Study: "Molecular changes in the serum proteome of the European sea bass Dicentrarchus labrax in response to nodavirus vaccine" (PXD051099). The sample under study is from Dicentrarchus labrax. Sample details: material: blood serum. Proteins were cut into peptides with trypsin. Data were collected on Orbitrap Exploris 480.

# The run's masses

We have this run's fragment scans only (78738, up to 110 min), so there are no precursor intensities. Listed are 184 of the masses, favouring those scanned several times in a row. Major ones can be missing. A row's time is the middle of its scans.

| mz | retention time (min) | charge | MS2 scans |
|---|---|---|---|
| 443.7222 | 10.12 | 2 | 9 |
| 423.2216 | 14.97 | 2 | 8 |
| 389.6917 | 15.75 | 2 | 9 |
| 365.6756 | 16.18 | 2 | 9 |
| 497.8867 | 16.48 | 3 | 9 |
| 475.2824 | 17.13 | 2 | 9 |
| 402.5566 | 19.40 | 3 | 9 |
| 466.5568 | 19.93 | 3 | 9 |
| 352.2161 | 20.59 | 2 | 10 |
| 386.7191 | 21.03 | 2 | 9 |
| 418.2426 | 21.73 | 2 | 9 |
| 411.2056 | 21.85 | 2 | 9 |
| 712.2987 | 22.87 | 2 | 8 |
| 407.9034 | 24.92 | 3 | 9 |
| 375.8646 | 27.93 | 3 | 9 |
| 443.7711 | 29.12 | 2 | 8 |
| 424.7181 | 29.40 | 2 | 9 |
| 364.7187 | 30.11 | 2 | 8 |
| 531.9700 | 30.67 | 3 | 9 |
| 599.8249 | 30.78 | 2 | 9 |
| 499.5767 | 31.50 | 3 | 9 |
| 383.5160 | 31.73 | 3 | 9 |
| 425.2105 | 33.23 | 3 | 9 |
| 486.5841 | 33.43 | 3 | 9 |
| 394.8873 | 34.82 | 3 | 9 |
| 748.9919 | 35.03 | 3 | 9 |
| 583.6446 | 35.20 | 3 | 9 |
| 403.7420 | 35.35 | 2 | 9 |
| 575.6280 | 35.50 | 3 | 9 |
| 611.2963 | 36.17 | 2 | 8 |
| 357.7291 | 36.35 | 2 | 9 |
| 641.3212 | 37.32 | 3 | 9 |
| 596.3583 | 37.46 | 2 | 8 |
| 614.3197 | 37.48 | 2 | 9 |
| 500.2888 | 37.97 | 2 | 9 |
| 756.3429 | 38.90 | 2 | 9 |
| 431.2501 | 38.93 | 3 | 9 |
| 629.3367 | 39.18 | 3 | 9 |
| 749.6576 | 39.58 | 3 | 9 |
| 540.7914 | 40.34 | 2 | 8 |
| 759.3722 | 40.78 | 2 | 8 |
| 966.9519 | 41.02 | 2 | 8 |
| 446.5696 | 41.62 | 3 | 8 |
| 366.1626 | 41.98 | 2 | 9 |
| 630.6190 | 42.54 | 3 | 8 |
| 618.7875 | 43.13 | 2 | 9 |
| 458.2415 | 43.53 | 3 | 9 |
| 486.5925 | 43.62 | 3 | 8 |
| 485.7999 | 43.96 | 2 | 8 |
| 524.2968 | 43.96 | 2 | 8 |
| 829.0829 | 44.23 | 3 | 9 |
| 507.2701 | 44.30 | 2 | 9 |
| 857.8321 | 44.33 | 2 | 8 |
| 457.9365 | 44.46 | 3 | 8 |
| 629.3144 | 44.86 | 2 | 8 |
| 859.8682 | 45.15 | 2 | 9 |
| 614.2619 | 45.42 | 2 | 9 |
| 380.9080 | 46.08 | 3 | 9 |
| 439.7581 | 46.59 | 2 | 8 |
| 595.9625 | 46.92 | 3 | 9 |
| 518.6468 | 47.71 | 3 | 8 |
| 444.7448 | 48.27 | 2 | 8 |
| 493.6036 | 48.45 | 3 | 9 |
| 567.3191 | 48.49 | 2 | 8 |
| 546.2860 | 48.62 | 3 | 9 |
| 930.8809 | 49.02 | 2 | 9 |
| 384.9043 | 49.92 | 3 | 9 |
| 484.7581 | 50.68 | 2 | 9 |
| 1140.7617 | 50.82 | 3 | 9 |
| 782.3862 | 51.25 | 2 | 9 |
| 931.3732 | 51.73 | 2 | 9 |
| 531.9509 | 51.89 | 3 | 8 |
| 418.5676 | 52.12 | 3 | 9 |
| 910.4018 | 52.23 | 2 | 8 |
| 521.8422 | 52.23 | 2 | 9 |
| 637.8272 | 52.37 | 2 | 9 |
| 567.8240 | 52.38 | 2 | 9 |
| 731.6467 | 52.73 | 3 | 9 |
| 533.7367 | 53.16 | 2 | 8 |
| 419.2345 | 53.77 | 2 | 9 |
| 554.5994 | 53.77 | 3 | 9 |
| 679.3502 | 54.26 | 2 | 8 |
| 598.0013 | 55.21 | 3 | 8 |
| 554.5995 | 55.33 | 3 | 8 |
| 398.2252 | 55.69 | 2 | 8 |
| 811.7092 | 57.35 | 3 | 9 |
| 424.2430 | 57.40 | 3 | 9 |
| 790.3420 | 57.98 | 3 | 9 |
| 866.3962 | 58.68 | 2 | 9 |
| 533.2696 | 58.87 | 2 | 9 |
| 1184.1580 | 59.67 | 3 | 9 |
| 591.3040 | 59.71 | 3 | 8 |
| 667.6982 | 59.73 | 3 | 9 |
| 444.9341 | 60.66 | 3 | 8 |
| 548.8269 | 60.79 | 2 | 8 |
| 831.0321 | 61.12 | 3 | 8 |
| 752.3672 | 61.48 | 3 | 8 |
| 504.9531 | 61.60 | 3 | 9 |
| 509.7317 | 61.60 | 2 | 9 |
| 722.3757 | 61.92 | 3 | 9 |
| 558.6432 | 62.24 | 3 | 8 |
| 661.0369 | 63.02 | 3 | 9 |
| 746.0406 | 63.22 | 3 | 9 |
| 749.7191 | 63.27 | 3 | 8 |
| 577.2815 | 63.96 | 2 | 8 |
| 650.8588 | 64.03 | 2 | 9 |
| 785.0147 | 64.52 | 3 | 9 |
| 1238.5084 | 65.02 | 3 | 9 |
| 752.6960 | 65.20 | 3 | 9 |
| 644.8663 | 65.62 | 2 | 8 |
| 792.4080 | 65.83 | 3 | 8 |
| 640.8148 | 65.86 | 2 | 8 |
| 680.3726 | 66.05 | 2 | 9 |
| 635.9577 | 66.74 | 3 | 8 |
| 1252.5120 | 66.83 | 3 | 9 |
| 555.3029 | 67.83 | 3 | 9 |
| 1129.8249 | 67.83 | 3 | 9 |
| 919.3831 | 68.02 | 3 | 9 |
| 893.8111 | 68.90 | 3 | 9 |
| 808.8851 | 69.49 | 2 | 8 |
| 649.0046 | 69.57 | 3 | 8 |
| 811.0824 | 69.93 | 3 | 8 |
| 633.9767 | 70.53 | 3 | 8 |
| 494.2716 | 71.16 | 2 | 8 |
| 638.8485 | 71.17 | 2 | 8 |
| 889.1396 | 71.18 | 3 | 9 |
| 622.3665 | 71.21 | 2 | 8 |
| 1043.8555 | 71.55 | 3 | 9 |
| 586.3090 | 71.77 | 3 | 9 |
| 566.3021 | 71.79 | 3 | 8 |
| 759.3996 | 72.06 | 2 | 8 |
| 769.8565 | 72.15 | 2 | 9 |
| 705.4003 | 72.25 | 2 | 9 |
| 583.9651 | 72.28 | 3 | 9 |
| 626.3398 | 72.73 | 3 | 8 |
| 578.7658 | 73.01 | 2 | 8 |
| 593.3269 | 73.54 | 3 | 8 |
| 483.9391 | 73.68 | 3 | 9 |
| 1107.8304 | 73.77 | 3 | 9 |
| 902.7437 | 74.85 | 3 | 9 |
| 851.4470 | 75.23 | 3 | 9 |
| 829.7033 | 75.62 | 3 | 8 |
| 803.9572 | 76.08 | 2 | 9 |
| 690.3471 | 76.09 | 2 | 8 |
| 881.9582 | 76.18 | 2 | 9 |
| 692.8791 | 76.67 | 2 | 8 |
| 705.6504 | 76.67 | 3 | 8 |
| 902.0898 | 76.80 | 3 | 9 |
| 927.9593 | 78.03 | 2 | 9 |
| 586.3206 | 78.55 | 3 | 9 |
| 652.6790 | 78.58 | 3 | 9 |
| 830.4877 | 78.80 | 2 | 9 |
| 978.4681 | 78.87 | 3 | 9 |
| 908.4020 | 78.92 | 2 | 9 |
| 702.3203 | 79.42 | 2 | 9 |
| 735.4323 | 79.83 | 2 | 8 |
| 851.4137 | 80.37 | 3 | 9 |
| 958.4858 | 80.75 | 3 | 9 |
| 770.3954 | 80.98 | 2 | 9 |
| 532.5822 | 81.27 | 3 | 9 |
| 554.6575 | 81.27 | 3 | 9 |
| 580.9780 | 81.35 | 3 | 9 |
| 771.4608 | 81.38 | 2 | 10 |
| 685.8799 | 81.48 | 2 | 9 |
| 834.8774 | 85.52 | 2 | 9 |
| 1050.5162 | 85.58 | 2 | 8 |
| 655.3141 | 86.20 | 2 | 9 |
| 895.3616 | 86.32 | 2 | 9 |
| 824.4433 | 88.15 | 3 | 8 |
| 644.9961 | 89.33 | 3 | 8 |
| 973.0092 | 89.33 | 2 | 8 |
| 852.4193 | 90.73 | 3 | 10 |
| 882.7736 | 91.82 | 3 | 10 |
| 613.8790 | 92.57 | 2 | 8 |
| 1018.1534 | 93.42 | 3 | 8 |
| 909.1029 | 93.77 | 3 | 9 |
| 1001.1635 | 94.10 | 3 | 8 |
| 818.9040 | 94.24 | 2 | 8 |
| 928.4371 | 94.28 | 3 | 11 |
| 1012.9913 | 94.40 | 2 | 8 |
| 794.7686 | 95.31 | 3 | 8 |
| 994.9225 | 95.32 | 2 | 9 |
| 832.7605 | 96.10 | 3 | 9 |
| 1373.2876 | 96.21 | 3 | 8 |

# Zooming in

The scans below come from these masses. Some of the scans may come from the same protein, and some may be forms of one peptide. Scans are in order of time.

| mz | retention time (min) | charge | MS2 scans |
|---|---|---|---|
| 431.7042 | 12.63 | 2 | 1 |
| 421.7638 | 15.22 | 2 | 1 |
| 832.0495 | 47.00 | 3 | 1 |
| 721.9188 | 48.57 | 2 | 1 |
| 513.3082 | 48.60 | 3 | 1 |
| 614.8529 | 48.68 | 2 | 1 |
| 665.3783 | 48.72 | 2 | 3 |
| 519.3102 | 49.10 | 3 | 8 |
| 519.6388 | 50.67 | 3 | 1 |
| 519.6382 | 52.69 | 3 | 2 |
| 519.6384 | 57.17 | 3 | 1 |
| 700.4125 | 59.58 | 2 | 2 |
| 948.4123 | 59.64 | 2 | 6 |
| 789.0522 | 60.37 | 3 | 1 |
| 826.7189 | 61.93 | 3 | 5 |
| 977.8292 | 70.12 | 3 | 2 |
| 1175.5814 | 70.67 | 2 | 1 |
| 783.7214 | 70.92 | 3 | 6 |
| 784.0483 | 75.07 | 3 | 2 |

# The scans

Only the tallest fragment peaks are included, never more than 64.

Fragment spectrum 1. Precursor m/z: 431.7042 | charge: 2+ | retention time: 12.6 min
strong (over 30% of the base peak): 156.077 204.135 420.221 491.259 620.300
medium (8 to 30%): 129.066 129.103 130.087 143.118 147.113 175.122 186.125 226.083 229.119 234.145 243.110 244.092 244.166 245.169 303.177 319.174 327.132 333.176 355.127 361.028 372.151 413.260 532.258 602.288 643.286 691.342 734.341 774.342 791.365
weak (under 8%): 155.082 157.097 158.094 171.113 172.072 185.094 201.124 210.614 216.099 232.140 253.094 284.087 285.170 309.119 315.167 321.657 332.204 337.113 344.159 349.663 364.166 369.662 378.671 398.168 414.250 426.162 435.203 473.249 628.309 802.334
Marked peaks: 175.12 = y1 | 232.14 = y2 | 319.17 = y3 | 420.22 = y4 | 210.61 = y4(2+) | 491.26 = y5 | 620.30 = y6 | 734.34 = y7 | 791.37 = y8 | 129.07 = b2 | 243.11 = b3 | 372.15 = b4 | 158.09 = y1-17 | 473.25 = y5-18 | 602.29 = y6-18 | 774.34 = y8-17 | 226.08 = b3-17 | 355.13 = b4-17 | 426.16 = b5-17 | 344.16 = a4 | 172.07 = internal-GN | 216.10 = internal-NE-28 | 244.09 = internal-NE
Likeliest peptide: AGNEATSGR
Estimated probability: 0.99
Protein: B30.2/SPRY domain-containing protein (si:ch211-14a17.10, A0A8P4GA14)

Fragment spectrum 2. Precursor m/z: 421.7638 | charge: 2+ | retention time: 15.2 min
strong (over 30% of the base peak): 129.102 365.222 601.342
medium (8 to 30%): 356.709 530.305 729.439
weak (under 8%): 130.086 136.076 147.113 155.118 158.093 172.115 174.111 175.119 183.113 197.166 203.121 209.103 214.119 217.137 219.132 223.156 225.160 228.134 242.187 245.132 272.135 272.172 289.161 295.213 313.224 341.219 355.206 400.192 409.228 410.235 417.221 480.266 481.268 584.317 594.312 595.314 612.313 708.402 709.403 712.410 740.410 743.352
Marked peaks: 175.12 = y1 | 289.16 = y2 | 417.22 = y3 | 530.31 = y4 | 601.34 = y5 | 729.44 = y6 | 365.22 = y6(2+) | 242.19 = b2 | 313.22 = b3 | 158.09 = y1-17 | 272.14 = y2-17 | 400.19 = y3-17 | 584.32 = y5-17 | 712.41 = y6-17 | 356.71 = y6-17(2+) | 225.16 = b2-17 | 295.21 = b3-18
Likeliest peptide: IKALQNR
Estimated probability: 0.99
Protein: B30.2/SPRY domain-containing protein (si:ch211-14a17.10, A0A8P4GA14)

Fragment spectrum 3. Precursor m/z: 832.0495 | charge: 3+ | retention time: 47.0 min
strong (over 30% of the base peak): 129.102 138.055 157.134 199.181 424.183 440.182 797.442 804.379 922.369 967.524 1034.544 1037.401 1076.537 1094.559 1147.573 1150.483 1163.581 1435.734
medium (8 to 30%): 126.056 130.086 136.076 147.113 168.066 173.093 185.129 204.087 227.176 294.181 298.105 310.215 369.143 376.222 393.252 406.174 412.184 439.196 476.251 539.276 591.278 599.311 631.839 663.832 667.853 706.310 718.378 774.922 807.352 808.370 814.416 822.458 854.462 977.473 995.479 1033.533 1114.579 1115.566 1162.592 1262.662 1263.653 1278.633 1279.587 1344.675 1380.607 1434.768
Marked peaks: 147.11 = y1 | 476.25 = y4 | 591.28 = y5 | 706.31 = y6 | 807.35 = y7 | 922.37 = y8 | 1037.40 = y9 | 1150.48 = y10 | 1380.61 = y12 | 185.13 = b2 | 797.44 = b7 | 854.46 = b8 | 967.52 = b9 | 1114.58 = b10 | 1344.68 = b12 | 129.10 = y1-18 | 130.09 = y1-17 | 173.09 = y3-17(2+) | 599.31 = b11-18(2+) | 663.83 = b12-18(2+) | 157.13 = a2
Likeliest peptide: ALQNRVDGLM(ox)TEIDDTDDNNTK
Estimated probability: 0.99
Protein: B30.2/SPRY domain-containing protein (si:ch211-14a17.10, A0A8P4GA14)

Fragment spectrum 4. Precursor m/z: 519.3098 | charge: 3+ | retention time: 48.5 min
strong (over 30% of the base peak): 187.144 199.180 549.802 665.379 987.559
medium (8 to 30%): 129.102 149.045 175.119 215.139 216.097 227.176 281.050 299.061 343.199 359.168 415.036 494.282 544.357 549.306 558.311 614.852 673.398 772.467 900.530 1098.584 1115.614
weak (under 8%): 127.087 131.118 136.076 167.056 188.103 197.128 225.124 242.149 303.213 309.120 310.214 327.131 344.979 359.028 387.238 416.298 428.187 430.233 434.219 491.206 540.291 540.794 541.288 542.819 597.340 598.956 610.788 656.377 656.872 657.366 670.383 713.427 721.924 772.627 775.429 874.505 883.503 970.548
Marked peaks: 175.12 = y1 | 303.21 = y2 | 416.30 = y3 | 544.36 = y4 | 673.40 = y5 | 772.47 = y6 | 900.53 = y7 | 987.56 = y8 | 494.28 = y8(2+) | 1115.61 = y9 | 558.31 = y9(2+) | 614.85 = y10(2+) | 665.38 = y11(2+) | 721.92 = y12(2+) | 227.18 = b2 | 656.38 = y5-17 | 883.50 = y7-17 | 1098.58 = y9-17 | 549.31 = y9-18(2+) | 549.80 = y9-17(2+) | 656.87 = y11-17(2+) | 310.21 = b3-18 | 199.18 = a2 | 187.14 = internal-IT-28 | 188.10 = internal-QS-28 | 197.13 = internal-IT-18 | 215.14 = internal-IT | 216.10 = internal-QS | 242.15 = internal-LQ | 343.20 = internal-TLQ | 430.23 = internal-TLQS
Likeliest peptide: IITLQSQVEQLKR
Estimated probability: 0.99
Protein: B30.2/SPRY domain-containing protein (si:ch211-14a17.10, A0A8P4GA14)

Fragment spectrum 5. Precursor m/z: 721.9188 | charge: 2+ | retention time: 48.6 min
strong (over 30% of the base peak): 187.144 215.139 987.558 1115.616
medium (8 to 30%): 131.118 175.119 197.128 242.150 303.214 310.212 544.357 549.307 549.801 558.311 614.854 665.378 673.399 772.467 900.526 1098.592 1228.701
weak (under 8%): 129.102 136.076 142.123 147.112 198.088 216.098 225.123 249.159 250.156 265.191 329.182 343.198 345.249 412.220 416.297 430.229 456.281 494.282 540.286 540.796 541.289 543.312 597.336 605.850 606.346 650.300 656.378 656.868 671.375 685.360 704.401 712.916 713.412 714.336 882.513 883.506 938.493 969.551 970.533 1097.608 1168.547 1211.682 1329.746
Against scan 4, the neutral mass is about 113.08 Da lighter. Shared peaks include that scan's y6, y7, y8, y8(2+), y9, y9(2+), y10(2+) and y11(2+).
Marked peaks: 175.12 = y1 | 303.21 = y2 | 416.30 = y3 | 544.36 = y4 | 673.40 = y5 | 772.47 = y6 | 900.53 = y7 | 987.56 = y8 | 494.28 = y8(2+) | 1115.62 = y9 | 558.31 = y9(2+) | 1228.70 = y10 | 614.85 = y10(2+) | 1329.75 = y11 | 665.38 = y11(2+) | 215.14 = b2 | 456.28 = b4 | 543.31 = b5 | 671.38 = b6 | 656.38 = y5-17 | 882.51 = y7-18 | 883.51 = y7-17 | 969.55 = y8-18 | 970.53 = y8-17 | 1097.61 = y9-18 | 1098.59 = y9-17 | 549.31 = y9-18(2+) | 549.80 = y9-17(2+) | 1211.68 = y10-17 | 605.85 = y10-18(2+) | 606.35 = y10-17(2+) | 656.87 = y11-17(2+) | 197.13 = b2-18 | 310.21 = b3-18 | 187.14 = a2 | 712.92 = precursor-18(2+) | 713.41 = precursor-17(2+) | 198.09 = internal-QS-18 | 216.10 = internal-QS | 242.15 = internal-LQ | 329.18 = internal-LQS | 343.20 = internal-TLQ | 430.23 = internal-TLQS
Likeliest peptide: ITLQSQVEQLKR
Estimated probability: 0.99
Protein: B30.2/SPRY domain-containing protein (si:ch211-14a17.10, A0A8P4GA14)

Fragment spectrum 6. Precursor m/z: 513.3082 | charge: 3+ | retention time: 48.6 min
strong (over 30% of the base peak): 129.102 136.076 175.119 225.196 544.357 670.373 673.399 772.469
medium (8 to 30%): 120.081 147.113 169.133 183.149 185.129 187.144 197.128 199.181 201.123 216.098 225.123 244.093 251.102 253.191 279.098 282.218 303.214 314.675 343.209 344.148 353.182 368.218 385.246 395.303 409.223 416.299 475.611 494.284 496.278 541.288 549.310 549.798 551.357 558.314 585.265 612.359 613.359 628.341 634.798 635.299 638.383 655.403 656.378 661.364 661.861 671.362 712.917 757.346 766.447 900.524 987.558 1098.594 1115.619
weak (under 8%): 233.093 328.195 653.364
Relative to scan 4, the neutral mass is about 18.00 Da lighter. Recurring here: scan 4's y4, y5, y6, y7, y8, y8(2+), y9 and y9(2+). Shifted by that mass, divided by the ion's charge: that scan's y11(2+) to 656.38, y12(2+) to 712.92.
Marked peaks: 175.12 = y1 | 303.21 = y2 | 416.30 = y3 | 544.36 = y4 | 673.40 = y5 | 772.47 = y6 | 900.52 = y7 | 987.56 = y8 | 494.28 = y8(2+) | 1115.62 = y9 | 558.31 = y9(2+) | 656.38 = y11(2+) | 712.92 = y12(2+) | 475.61 = y12(3+) | 551.36 = b5 | 638.38 = b6 | 766.45 = b7 | 328.20 = y5-18(2+) | 1098.59 = y9-17 | 549.31 = y9-18(2+) | 549.80 = y9-17(2+) | 199.18 = a2 | 282.22 = a3
Likeliest peptide: IIT(-h2o)LQSQVEQLKR
Estimated probability: 0.85
Protein: B30.2/SPRY domain-containing protein (si:ch211-14a17.10, A0A8P4GA14)

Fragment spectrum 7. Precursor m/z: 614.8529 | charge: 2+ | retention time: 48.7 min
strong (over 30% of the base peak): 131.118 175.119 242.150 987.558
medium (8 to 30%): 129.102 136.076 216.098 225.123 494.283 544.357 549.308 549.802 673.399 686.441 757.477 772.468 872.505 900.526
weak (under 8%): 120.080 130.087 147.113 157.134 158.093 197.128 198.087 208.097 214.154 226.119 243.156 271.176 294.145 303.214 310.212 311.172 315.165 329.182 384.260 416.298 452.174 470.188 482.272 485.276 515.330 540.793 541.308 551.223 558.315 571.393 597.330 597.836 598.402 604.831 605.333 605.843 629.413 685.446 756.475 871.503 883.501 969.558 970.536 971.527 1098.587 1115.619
Against scan 5, the neutral mass is about 214.13 Da lighter. The peaks in common include scan 5's y4, y5, y6, y7, y8, y8(2+), y9 and y9(2+). Shifted by that mass: scan 5's b4 to 242.15 (b2 here), b5 to 329.18 (b3 here).
Marked peaks: 175.12 = y1 | 303.21 = y2 | 416.30 = y3 | 544.36 = y4 | 673.40 = y5 | 772.47 = y6 | 900.53 = y7 | 987.56 = y8 | 494.28 = y8(2+) | 1115.62 = y9 | 558.32 = y9(2+) | 242.15 = b2 | 329.18 = b3 | 158.09 = y1-17 | 883.50 = y7-17 | 970.54 = y8-17 | 485.28 = y8-18(2+) | 1098.59 = y9-17 | 549.31 = y9-18(2+) | 549.80 = y9-17(2+) | 225.12 = b2-17 | 311.17 = b3-18 | 214.15 = a2 | 605.84 = precursor-18(2+) | 198.09 = internal-QS-18 | 216.10 = internal-QS | 315.17 = internal-SQV
Likeliest peptide: LQSQVEQLKR
Estimated probability: 0.99
Protein: B30.2/SPRY domain-containing protein (si:ch211-14a17.10, A0A8P4GA14)

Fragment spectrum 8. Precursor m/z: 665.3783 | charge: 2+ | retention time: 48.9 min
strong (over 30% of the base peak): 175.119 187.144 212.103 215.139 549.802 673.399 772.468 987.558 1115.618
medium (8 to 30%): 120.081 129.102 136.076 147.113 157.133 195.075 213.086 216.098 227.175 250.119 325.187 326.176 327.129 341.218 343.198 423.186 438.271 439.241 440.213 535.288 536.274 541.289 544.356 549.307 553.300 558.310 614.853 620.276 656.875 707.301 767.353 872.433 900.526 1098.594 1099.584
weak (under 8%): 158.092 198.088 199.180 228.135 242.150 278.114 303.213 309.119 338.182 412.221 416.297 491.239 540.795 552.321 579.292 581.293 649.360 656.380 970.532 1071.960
Relative to scan 7, the neutral mass is about 101.05 Da heavier. Shared peaks include scan 7's y3, y4, y5, y6, y7, y8, y9 and y9(2+). Moved by the same mass: scan 7's b2 to 343.20 (b3 here).
Marked peaks: 175.12 = y1 | 303.21 = y2 | 416.30 = y3 | 544.36 = y4 | 673.40 = y5 | 772.47 = y6 | 900.53 = y7 | 987.56 = y8 | 1115.62 = y9 | 558.31 = y9(2+) | 614.85 = y10(2+) | 215.14 = b2 | 343.20 = b3 | 158.09 = y1-17 | 970.53 = y8-17 | 1098.59 = y9-17 | 549.31 = y9-18(2+) | 549.80 = y9-17(2+) | 325.19 = b3-18 | 412.22 = b4-18 | 187.14 = a2 | 198.09 = internal-QS-18 | 216.10 = internal-QS | 228.14 = internal-QV | 242.15 = internal-LQ
Likeliest peptide: TLQSQVEQLKR
Estimated probability: 0.99
Protein: B30.2/SPRY domain-containing protein (si:ch211-14a17.10, A0A8P4GA14)

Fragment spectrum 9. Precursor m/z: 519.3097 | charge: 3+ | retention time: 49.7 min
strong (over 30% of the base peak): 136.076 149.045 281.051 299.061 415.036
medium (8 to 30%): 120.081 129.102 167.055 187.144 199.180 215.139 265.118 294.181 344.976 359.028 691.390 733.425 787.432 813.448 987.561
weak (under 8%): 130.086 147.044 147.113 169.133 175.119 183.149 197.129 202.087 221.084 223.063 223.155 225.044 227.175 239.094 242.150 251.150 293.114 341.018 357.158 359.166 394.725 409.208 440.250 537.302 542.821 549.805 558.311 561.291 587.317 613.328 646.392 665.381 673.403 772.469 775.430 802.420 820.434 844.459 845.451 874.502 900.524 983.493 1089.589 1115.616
The same precursor as scan 4. Recurring here: scan 4's y1, y5, y6, y7, y8, y9, y9(2+) and y11(2+).
Marked peaks: 175.12 = y1 | 673.40 = y5 | 772.47 = y6 | 900.52 = y7 | 987.56 = y8 | 1115.62 = y9 | 558.31 = y9(2+) | 665.38 = y11(2+) | 227.18 = b2 | 199.18 = a2
Likeliest peptide: IITLQSQVEQLKR
Estimated probability: 0.90
Protein: B30.2/SPRY domain-containing protein (si:ch211-14a17.10, A0A8P4GA14)

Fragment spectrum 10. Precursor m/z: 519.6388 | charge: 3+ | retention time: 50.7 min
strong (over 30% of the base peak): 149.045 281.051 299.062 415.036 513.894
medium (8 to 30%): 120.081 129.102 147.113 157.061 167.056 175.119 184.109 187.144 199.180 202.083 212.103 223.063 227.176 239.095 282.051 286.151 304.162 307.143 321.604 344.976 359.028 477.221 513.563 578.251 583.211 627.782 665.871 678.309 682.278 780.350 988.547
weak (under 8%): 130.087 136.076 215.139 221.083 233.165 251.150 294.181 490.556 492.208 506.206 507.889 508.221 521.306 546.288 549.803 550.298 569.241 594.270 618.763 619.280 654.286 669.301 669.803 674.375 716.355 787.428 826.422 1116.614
Marked peaks: 175.12 = y1 | 674.38 = y5 | 988.55 = y8 | 1116.61 = y9 | 665.87 = y11(2+) | 227.18 = b2 | 549.80 = y9-18(2+) | 550.30 = y9-17(2+) | 199.18 = a2
Likeliest peptide: IITLQSQVEQ(deam)LKR
Estimated probability: 0.35
Protein: B30.2/SPRY domain-containing protein (si:ch211-14a17.10, A0A8P4GA14), if the peptide is right

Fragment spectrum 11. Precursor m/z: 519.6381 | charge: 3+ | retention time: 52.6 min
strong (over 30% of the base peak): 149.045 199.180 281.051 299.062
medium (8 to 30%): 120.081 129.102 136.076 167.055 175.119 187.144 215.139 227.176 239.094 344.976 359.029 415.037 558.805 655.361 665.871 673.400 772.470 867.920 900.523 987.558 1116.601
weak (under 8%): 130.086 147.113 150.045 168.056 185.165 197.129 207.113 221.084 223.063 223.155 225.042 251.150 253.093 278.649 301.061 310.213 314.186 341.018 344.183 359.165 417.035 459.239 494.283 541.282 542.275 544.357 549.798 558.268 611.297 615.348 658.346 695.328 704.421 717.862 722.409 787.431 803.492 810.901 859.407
Relative to scan 4, this peptide measures about 0.98 Da heavier. Recurring here: scan 4's b2, y1, y4, y5, y6, y7, y8 and y8(2+). Shifted by that mass, divided by the ion's charge: scan 4's y9 to 1116.60, y9(2+) to 558.81, y10(2+) to 615.35, y11(2+) to 665.87, y12(2+) to 722.41.
Marked peaks: 175.12 = y1 | 544.36 = y4 | 673.40 = y5 | 772.47 = y6 | 900.52 = y7 | 987.56 = y8 | 494.28 = y8(2+) | 1116.60 = y9 | 558.81 = y9(2+) | 615.35 = y10(2+) | 665.87 = y11(2+) | 722.41 = y12(2+) | 227.18 = b2 | 549.80 = y9-18(2+) | 310.21 = b3-18 | 199.18 = a2 | 344.18 = internal-TLQ(deam)
Likeliest peptide: IITLQ(deam)SQVEQLKR
Estimated probability: 0.99
Protein: B30.2/SPRY domain-containing protein (si:ch211-14a17.10, A0A8P4GA14)

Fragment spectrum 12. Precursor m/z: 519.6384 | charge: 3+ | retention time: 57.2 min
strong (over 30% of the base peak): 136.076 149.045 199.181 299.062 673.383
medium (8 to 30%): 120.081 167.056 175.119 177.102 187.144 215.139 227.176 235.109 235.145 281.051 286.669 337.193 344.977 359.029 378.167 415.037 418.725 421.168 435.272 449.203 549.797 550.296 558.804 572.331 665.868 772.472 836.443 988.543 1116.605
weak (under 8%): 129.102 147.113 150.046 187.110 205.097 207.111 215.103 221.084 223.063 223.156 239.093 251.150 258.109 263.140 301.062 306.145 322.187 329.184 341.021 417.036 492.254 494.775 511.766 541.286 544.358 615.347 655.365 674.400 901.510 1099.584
Same precursor as scan 11, but 5 min later. A modification may sit on another residue here, which would move the fragments between the two sites. Shared peaks include scan 11's b2, y1, y4, y6, y9, y9(2+), y10(2+) and y11(2+).
Marked peaks: 175.12 = y1 | 544.36 = y4 | 772.47 = y6 | 901.51 = y7 | 988.54 = y8 | 494.78 = y8(2+) | 1116.61 = y9 | 558.80 = y9(2+) | 615.35 = y10(2+) | 665.87 = y11(2+) | 227.18 = b2 | 1099.58 = y9-17 | 549.80 = y9-18(2+) | 550.30 = y9-17(2+) | 199.18 = a2 | 329.18 = internal-LQS
Likeliest peptide: IITLQSQ(deam)VEQLKR
Estimated probability: 0.99
Protein: B30.2/SPRY domain-containing protein (si:ch211-14a17.10, A0A8P4GA14)

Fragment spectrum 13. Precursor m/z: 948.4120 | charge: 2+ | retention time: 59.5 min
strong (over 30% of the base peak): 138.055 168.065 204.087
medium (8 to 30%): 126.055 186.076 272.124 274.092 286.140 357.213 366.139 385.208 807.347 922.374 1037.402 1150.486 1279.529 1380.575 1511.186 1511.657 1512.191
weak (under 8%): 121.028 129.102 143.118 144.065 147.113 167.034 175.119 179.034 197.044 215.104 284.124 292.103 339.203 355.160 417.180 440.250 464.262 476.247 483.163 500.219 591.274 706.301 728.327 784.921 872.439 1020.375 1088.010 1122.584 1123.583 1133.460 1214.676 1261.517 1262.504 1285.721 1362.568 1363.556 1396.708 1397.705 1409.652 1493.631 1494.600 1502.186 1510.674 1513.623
Relative to scan 3, this peptide measures about 598.32 Da lighter. Recurring here: that scan's y1, y4, y5, y6, y7, y8, y9 and y10.
Marked peaks: 147.11 = y1 | 476.25 = y4 | 591.27 = y5 | 706.30 = y6 | 807.35 = y7 | 922.37 = y8 | 1037.40 = y9 | 1150.49 = y10 | 1279.53 = y11 | 1380.58 = y12 | 215.10 = b2 | 272.12 = b3 | 385.21 = b4 | 129.10 = y1-18 | 1020.38 = y9-17 | 1133.46 = y10-17 | 1261.52 = y11-18 | 1262.50 = y11-17 | 1362.57 = y12-18 | 1363.56 = y12-17 | 1494.60 = y13-17 | 728.33 = b7-18 | 357.21 = a4 | 286.14 = internal-DGL | 417.18 = internal-DGLM
Likeliest peptide: VDGLMTEIDDTDDNNTK
Estimated probability: 0.99
Protein: B30.2/SPRY domain-containing protein (si:ch211-14a17.10, A0A8P4GA14)

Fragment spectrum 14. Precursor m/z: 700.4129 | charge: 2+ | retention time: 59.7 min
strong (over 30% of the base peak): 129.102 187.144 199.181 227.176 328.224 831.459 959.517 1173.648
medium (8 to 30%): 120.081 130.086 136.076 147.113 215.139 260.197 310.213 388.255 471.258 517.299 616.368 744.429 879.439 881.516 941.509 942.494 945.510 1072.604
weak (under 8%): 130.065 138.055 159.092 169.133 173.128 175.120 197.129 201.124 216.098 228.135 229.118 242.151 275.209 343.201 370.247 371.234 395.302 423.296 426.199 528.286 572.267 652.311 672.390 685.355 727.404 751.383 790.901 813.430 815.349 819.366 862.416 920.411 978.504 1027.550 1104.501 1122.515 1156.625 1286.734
Relative to scan 9, this peptide measures about 156.10 Da lighter. Shared peaks include that scan's b2. Moved by the same mass: scan 9's y5 to 517.30 (y4 here), y6 to 616.37 (y5 here), y7 to 744.43 (y6 here), y8 to 831.46 (y7 here), y9 to 959.52 (y8 here).
Marked peaks: 147.11 = y1 | 260.20 = y2 | 388.26 = y3 | 517.30 = y4 | 616.37 = y5 | 744.43 = y6 | 831.46 = y7 | 959.52 = y8 | 1072.60 = y9 | 1173.65 = y10 | 1286.73 = y11 | 227.18 = b2 | 328.22 = b3 | 129.10 = y1-18 | 130.09 = y1-17 | 370.25 = y3-18 | 727.40 = y6-17 | 941.51 = y8-18 | 942.49 = y8-17 | 471.26 = y8-18(2+) | 528.29 = y9-17(2+) | 1156.63 = y10-17 | 310.21 = b3-18 | 423.30 = b4-18 | 199.18 = a2 | 187.14 = internal-IT-28 | 197.13 = internal-IT-18 | 201.12 = internal-VE-28 | 215.14 = internal-IT | 216.10 = internal-QS | 228.14 = internal-QV | 229.12 = internal-VE | 242.15 = internal-LQ
Likeliest peptide: IITLQSQVEQLK
Estimated probability: 0.99
Protein: B30.2/SPRY domain-containing protein (si:ch211-14a17.10, A0A8P4GA14)

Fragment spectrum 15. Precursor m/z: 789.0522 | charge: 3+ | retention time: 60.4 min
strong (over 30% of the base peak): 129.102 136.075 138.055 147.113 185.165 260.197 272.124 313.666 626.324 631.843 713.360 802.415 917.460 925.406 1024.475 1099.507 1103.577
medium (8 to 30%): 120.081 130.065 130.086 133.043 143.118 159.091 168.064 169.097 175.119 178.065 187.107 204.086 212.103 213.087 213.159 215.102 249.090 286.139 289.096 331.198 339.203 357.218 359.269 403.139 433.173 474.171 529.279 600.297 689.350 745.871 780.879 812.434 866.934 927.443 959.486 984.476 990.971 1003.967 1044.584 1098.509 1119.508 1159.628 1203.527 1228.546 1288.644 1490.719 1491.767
Relative to scan 13, this peptide measures about 469.33 Da heavier. Recurring here: that scan's b2, b3 and y1.
Marked peaks: 147.11 = y1 | 260.20 = y2 | 359.27 = y3 | 1159.63 = y10 | 1490.72 = y13 | 745.87 = y13(2+) | 802.42 = y14(2+) | 866.93 = y15(2+) | 917.46 = y16(2+) | 990.97 = y17(2+) | 215.10 = b2 | 272.12 = b3 | 129.10 = y1-18 | 130.09 = y1-17 | 187.11 = a2 | 286.14 = internal-DGL | 433.17 = internal-DGLM(ox)
Likeliest peptide: VDGLM(ox)TEIDDTDDNNTKLVLK
Estimated probability: 0.99
Protein: B30.2/SPRY domain-containing protein (si:ch211-14a17.10, A0A8P4GA14)

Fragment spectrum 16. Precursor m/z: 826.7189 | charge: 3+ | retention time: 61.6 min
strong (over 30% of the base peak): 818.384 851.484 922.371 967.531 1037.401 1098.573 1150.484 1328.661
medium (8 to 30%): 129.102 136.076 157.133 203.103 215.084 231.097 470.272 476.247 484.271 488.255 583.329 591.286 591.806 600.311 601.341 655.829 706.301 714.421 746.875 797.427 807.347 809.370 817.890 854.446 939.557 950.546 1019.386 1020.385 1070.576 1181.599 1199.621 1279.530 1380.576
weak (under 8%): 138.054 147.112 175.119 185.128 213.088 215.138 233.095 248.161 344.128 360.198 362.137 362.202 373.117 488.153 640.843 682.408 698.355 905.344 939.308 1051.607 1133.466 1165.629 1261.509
Compared with scan 3, this peptide measures about 15.99 Da lighter. Recurring here: scan 3's b9, y1, y4, y6, y7, y8, y9 and y10. Moved by the same mass: scan 3's b10 to 1098.57, b12 to 1328.66.
Marked peaks: 147.11 = y1 | 248.16 = y2 | 362.20 = y3 | 476.25 = y4 | 706.30 = y6 | 807.35 = y7 | 922.37 = y8 | 1037.40 = y9 | 1150.48 = y10 | 1279.53 = y11 | 1380.58 = y12 | 185.13 = b2 | 583.33 = b5 | 797.43 = b7 | 854.45 = b8 | 967.53 = b9 | 484.27 = b9(2+) | 1098.57 = b10 | 1199.62 = b11 | 600.31 = b11(2+) | 1328.66 = b12 | 129.10 = y1-18 | 905.34 = y8-17 | 1019.39 = y9-18 | 1020.39 = y9-17 | 1133.47 = y10-17 | 1261.51 = y11-18 | 1181.60 = b11-18 | 591.81 = b11-17(2+) | 655.83 = b12-18(2+) | 157.13 = a2 | 1070.58 = a10 | 203.10 = internal-TE-28 | 213.09 = internal-TE-18 | 215.08 = internal-MT-18 | 231.10 = internal-TE | 233.10 = internal-MT | 344.13 = internal-MTE-18 | 362.14 = internal-MTE
Likeliest peptide: ALQNRVDGLMTEIDDTDDNNTK
Estimated probability: 0.99
Protein: B30.2/SPRY domain-containing protein (si:ch211-14a17.10, A0A8P4GA14)

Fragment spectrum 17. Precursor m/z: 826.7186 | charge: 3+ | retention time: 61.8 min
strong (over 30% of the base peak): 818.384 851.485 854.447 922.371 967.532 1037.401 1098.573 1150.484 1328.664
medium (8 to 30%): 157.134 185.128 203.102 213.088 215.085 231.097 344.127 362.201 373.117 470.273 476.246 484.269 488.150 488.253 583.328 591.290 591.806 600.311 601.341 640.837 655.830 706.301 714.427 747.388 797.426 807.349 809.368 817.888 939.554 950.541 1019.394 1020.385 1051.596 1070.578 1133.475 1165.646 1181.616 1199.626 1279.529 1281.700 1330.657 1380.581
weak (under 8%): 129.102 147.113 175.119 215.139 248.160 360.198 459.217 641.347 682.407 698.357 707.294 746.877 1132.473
The same precursor as scan 16 and at about the same time. Recurring here: scan 16's y4, y6, y7, y8, y9, y10, y11 and y12.
Marked peaks: 147.11 = y1 | 248.16 = y2 | 362.20 = y3 | 476.25 = y4 | 706.30 = y6 | 807.35 = y7 | 922.37 = y8 | 1037.40 = y9 | 1150.48 = y10 | 1279.53 = y11 | 1380.58 = y12 | 185.13 = b2 | 583.33 = b5 | 797.43 = b7 | 854.45 = b8 | 967.53 = b9 | 484.27 = b9(2+) | 1098.57 = b10 | 1199.63 = b11 | 600.31 = b11(2+) | 1328.66 = b12 | 129.10 = y1-18 | 459.22 = y4-17 | 1019.39 = y9-18 | 1132.47 = y10-18 | 1181.62 = b11-18 | 591.81 = b11-17(2+) | 655.83 = b12-18(2+) | 157.13 = a2 | 1070.58 = a10 | 203.10 = internal-TE-28 | 213.09 = internal-TE-18 | 231.10 = internal-TE
Likeliest peptide: ALQNRVDGLMTEIDDTDDNNTK
Estimated probability: 0.99
Protein: B30.2/SPRY domain-containing protein (si:ch211-14a17.10, A0A8P4GA14)

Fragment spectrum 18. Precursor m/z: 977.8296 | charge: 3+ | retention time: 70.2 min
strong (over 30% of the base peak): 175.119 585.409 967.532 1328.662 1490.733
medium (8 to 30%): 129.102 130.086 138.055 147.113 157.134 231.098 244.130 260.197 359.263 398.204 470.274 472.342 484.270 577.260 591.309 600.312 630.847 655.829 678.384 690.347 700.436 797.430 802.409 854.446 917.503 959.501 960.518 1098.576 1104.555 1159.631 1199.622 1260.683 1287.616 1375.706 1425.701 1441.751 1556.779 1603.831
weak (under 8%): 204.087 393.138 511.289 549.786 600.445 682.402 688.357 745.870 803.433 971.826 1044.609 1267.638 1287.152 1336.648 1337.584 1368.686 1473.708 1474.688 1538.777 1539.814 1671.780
Relative to scan 16, this peptide measures about 453.33 Da heavier. Recurring here: that scan's b8, b9, b9(2+), b10, b11, b11(2+), b12 and y1. Shifted by that mass: that scan's y6 to 1159.63 (y10 here), y7 to 1260.68 (y11 here), y8 to 1375.71 (y12 here), y9 to 1490.73 (y13 here), y10 to 1603.83 (y14 here).
Marked peaks: 147.11 = y1 | 260.20 = y2 | 359.26 = y3 | 472.34 = y4 | 600.45 = y5 | 1044.61 = y9 | 1159.63 = y10 | 1260.68 = y11 | 630.85 = y11(2+) | 1375.71 = y12 | 688.36 = y12(2+) | 1490.73 = y13 | 745.87 = y13(2+) | 1603.83 = y14 | 802.41 = y14(2+) | 682.40 = b6 | 797.43 = b7 | 854.45 = b8 | 967.53 = b9 | 484.27 = b9(2+) | 1098.58 = b10 | 549.79 = b10(2+) | 1199.62 = b11 | 600.31 = b11(2+) | 1328.66 = b12 | 1441.75 = b13 | 1556.78 = b14 | 1671.78 = b15 | 1336.65 = b24(2+) | 129.10 = y1-18 | 130.09 = y1-17 | 1473.71 = y13-17 | 591.31 = b11-18(2+) | 655.83 = b12-18(2+) | 1538.78 = b14-18 | 157.13 = a2 | 971.83 = precursor-18(3+) | 231.10 = internal-TE
Likeliest peptide: ALQNRVDGLMTEIDDTDDNNTKLVLK
Estimated probability: 0.99
Protein: B30.2/SPRY domain-containing protein (si:ch211-14a17.10, A0A8P4GA14)

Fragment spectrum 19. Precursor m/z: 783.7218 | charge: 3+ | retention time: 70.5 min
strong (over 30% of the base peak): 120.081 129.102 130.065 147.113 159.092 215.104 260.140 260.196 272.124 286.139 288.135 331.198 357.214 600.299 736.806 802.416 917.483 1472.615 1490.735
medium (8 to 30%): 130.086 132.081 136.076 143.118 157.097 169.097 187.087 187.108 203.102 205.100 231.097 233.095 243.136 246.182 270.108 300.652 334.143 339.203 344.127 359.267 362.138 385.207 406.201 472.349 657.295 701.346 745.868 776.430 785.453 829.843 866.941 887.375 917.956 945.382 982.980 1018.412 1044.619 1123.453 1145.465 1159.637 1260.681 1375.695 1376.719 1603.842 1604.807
Relative to scan 15, the neutral mass is about 15.99 Da lighter. The peaks in common include scan 15's y1, y2, y3, y10, y13, y13(2+), y14(2+) and y15(2+). Shifted by that mass, divided by the ion's charge: that scan's y17(2+) to 982.98.
Marked peaks: 147.11 = y1 | 260.20 = y2 | 359.27 = y3 | 472.35 = y4 | 1044.62 = y9 | 1159.64 = y10 | 1260.68 = y11 | 1375.70 = y12 | 1490.74 = y13 | 745.87 = y13(2+) | 1603.84 = y14 | 802.42 = y14(2+) | 866.94 = y15(2+) | 982.98 = y17(2+) | 215.10 = b2 | 272.12 = b3 | 385.21 = b4 | 129.10 = y1-18 | 130.09 = y1-17 | 187.11 = a2 | 357.21 = a4 | 286.14 = internal-DGL | 344.13 = internal-MTE-18 | 362.14 = internal-MTE
Likeliest peptide: VDGLMTEIDDTDDNNTKLVLK
Estimated probability: 0.99
Protein: B30.2/SPRY domain-containing protein (si:ch211-14a17.10, A0A8P4GA14)

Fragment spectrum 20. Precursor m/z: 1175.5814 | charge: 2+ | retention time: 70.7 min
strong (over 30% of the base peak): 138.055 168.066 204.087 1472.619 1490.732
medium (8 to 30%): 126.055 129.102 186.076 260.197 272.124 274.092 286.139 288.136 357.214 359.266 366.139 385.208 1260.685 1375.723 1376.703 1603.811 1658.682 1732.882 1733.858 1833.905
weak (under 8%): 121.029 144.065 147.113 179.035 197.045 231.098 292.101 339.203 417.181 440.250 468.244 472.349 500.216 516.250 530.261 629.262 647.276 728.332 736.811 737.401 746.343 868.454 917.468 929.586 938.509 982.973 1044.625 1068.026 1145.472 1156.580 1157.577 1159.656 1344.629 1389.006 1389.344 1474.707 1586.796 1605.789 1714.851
Marked peaks: 147.11 = y1 | 260.20 = y2 | 359.27 = y3 | 472.35 = y4 | 929.59 = y8 | 1044.63 = y9 | 1260.69 = y11 | 1375.72 = y12 | 1490.73 = y13 | 1603.81 = y14 | 1732.88 = y15 | 1833.91 = y16 | 917.47 = y16(2+) | 982.97 = y17(2+) | 1068.03 = y19(2+) | 272.12 = b3 | 385.21 = b4 | 516.25 = b5 | 746.34 = b7 | 129.10 = y1-18 | 1586.80 = y14-17 | 1714.85 = y15-18 | 728.33 = b7-18 | 357.21 = a4 | 286.14 = internal-DGL | 417.18 = internal-DGLM
Likeliest peptide: VDGLMTEIDDTDDNNTKLVLK selected as M+1
Estimated probability: 0.99
Protein: B30.2/SPRY domain-containing protein (si:ch211-14a17.10, A0A8P4GA14)

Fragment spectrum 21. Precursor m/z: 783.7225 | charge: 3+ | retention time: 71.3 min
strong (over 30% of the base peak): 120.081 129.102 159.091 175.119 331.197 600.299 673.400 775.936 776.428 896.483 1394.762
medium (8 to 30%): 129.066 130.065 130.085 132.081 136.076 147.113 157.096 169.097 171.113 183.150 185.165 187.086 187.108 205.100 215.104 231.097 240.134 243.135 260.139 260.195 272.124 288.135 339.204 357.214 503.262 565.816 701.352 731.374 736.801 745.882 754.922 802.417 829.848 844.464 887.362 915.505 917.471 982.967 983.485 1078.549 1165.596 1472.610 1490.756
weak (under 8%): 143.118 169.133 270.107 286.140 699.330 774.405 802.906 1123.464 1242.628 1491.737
The same precursor as scan 19. The peaks in common include that scan's b2, b3, y1, y2, y13, y13(2+), y14(2+) and y17(2+).
Marked peaks: 147.11 = y1 | 260.20 = y2 | 1490.76 = y13 | 745.88 = y13(2+) | 802.42 = y14(2+) | 917.47 = y16(2+) | 982.97 = y17(2+) | 215.10 = b2 | 272.12 = b3 | 129.10 = y1-18 | 130.09 = y1-17 | 187.11 = a2
Likeliest peptide: VDGLMTEIDDTDDNNTKLVLK
Estimated probability: 0.90
Protein: B30.2/SPRY domain-containing protein (si:ch211-14a17.10, A0A8P4GA14)

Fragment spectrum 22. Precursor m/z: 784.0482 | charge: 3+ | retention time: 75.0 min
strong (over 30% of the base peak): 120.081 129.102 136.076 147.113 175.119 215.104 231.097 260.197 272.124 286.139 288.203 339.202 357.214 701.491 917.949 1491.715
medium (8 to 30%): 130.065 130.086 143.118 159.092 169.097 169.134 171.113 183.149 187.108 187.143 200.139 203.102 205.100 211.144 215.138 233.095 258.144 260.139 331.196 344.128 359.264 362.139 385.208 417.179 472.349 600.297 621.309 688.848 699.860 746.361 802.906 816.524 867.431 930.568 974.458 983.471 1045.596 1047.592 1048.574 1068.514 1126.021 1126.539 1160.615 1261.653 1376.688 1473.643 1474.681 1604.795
Against scan 21, the neutral mass is about 0.98 Da heavier. The peaks in common include that scan's b2, b3, y1 and y2. Shifted by that mass, divided by the ion's charge: that scan's y13 to 1491.72, y13(2+) to 746.36, y14(2+) to 802.91, y16(2+) to 917.95, y17(2+) to 983.47.
Marked peaks: 147.11 = y1 | 260.20 = y2 | 359.26 = y3 | 472.35 = y4 | 701.49 = y6 | 816.52 = y7 | 930.57 = y8 | 1045.60 = y9 | 1160.62 = y10 | 1261.65 = y11 | 1376.69 = y12 | 688.85 = y12(2+) | 1491.72 = y13 | 746.36 = y13(2+) | 1604.80 = y14 | 802.91 = y14(2+) | 867.43 = y15(2+) | 917.95 = y16(2+) | 983.47 = y17(2+) | 1068.51 = y19(2+) | 215.10 = b2 | 272.12 = b3 | 385.21 = b4 | 974.46 = b9 | 129.10 = y1-18 | 130.09 = y1-17 | 1474.68 = y13-17 | 187.11 = a2 | 357.21 = a4 | 143.12 = internal-GL-28 | 171.11 = internal-GL | 203.10 = internal-TE-28 | 205.10 = internal-MT-28 | 231.10 = internal-TE | 233.10 = internal-MT | 286.14 = internal-DGL | 344.13 = internal-MTE-18 | 362.14 = internal-MTE | 417.18 = internal-DGLM
Likeliest peptide: VDGLMTEIDDTDDNN(deam)TKLVLK
Estimated probability: 0.95
Protein: B30.2/SPRY domain-containing protein (si:ch211-14a17.10, A0A8P4GA14)

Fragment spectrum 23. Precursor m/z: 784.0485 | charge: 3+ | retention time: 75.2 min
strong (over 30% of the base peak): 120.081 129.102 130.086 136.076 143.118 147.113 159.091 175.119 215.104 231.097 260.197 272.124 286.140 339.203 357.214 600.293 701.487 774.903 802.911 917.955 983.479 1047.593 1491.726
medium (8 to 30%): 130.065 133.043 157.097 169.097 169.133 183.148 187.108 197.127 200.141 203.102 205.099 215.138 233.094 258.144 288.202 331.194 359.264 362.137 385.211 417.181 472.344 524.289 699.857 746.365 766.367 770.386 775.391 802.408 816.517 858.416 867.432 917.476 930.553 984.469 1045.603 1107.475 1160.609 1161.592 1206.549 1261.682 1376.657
Same precursor as scan 22 and at about the same time. Recurring here: scan 22's y9, y10, y13, y13(2+), y14(2+), y15(2+), y16(2+) and y17(2+).
Marked peaks: 147.11 = y1 | 260.20 = y2 | 359.26 = y3 | 472.34 = y4 | 701.49 = y6 | 816.52 = y7 | 930.55 = y8 | 1045.60 = y9 | 1160.61 = y10 | 1261.68 = y11 | 1491.73 = y13 | 746.37 = y13(2+) | 802.91 = y14(2+) | 867.43 = y15(2+) | 917.96 = y16(2+) | 983.48 = y17(2+) | 215.10 = b2 | 272.12 = b3 | 385.21 = b4 | 129.10 = y1-18 | 130.09 = y1-17 | 858.42 = y15-18(2+) | 187.11 = a2 | 357.21 = a4 | 286.14 = internal-DGL | 362.14 = internal-MTE | 417.18 = internal-DGLM
Likeliest peptide: VDGLMTEIDDTDDNN(deam)TKLVLK
Estimated probability: 0.90
Competing matches: VDGLMTEIDDTDDN(deam)NTKLVLK, 0.05
Localization is not certain.
Protein: B30.2/SPRY domain-containing protein (si:ch211-14a17.10, A0A8P4GA14)

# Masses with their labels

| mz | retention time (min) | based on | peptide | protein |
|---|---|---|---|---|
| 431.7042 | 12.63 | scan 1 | AGNEATSGR | si:ch211-14a17.10 |
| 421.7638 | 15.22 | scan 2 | IKALQNR | si:ch211-14a17.10 |
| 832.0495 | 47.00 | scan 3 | ALQNRVDGLM(ox)TEIDDTDDNNTK | si:ch211-14a17.10 |
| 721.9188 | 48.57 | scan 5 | ITLQSQVEQLKR | si:ch211-14a17.10 |
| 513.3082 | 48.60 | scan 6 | IIT(-h2o)LQSQVEQLKR | si:ch211-14a17.10 |
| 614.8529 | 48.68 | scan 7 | LQSQVEQLKR | si:ch211-14a17.10 |
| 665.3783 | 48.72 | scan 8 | TLQSQVEQLKR | si:ch211-14a17.10 |
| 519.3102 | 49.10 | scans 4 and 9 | IITLQSQVEQLKR | si:ch211-14a17.10 |
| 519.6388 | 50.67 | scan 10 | IITLQSQVEQ(deam)LKR (only a guess) | si:ch211-14a17.10, if the peptide is right |
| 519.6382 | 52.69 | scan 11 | IITLQ(deam)SQVEQLKR | si:ch211-14a17.10 |
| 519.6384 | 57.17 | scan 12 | IITLQSQ(deam)VEQLKR | si:ch211-14a17.10 |
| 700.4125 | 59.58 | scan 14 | IITLQSQVEQLK | si:ch211-14a17.10 |
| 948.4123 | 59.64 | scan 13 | VDGLMTEIDDTDDNNTK | si:ch211-14a17.10 |
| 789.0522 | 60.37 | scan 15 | VDGLM(ox)TEIDDTDDNNTKLVLK | si:ch211-14a17.10 |
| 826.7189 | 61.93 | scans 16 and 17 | ALQNRVDGLMTEIDDTDDNNTK | si:ch211-14a17.10 |
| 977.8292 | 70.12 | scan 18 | ALQNRVDGLMTEIDDTDDNNTKLVLK | si:ch211-14a17.10 |
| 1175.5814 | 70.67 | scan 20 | VDGLMTEIDDTDDNNTKLVLK selected as M+1 | si:ch211-14a17.10 |
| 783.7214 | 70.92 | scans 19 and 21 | VDGLMTEIDDTDDNNTKLVLK | si:ch211-14a17.10 |
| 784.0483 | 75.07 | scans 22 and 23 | VDGLMTEIDDTDDNN(deam)TKLVLK | si:ch211-14a17.10 |

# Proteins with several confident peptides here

- Scans 1, 2, 3, 4, 5, 6, 7, 8, 9, 11, 12, 13, 14, 15, 16, 17, 18, 19, 20, 21, 22 and 23: 11 peptides of B30.2/SPRY domain-containing protein (si:ch211-14a17.10, A0A8P4GA14). These scans cover residues 551-600 of its 1580 residues. Scan 10 may belong here too.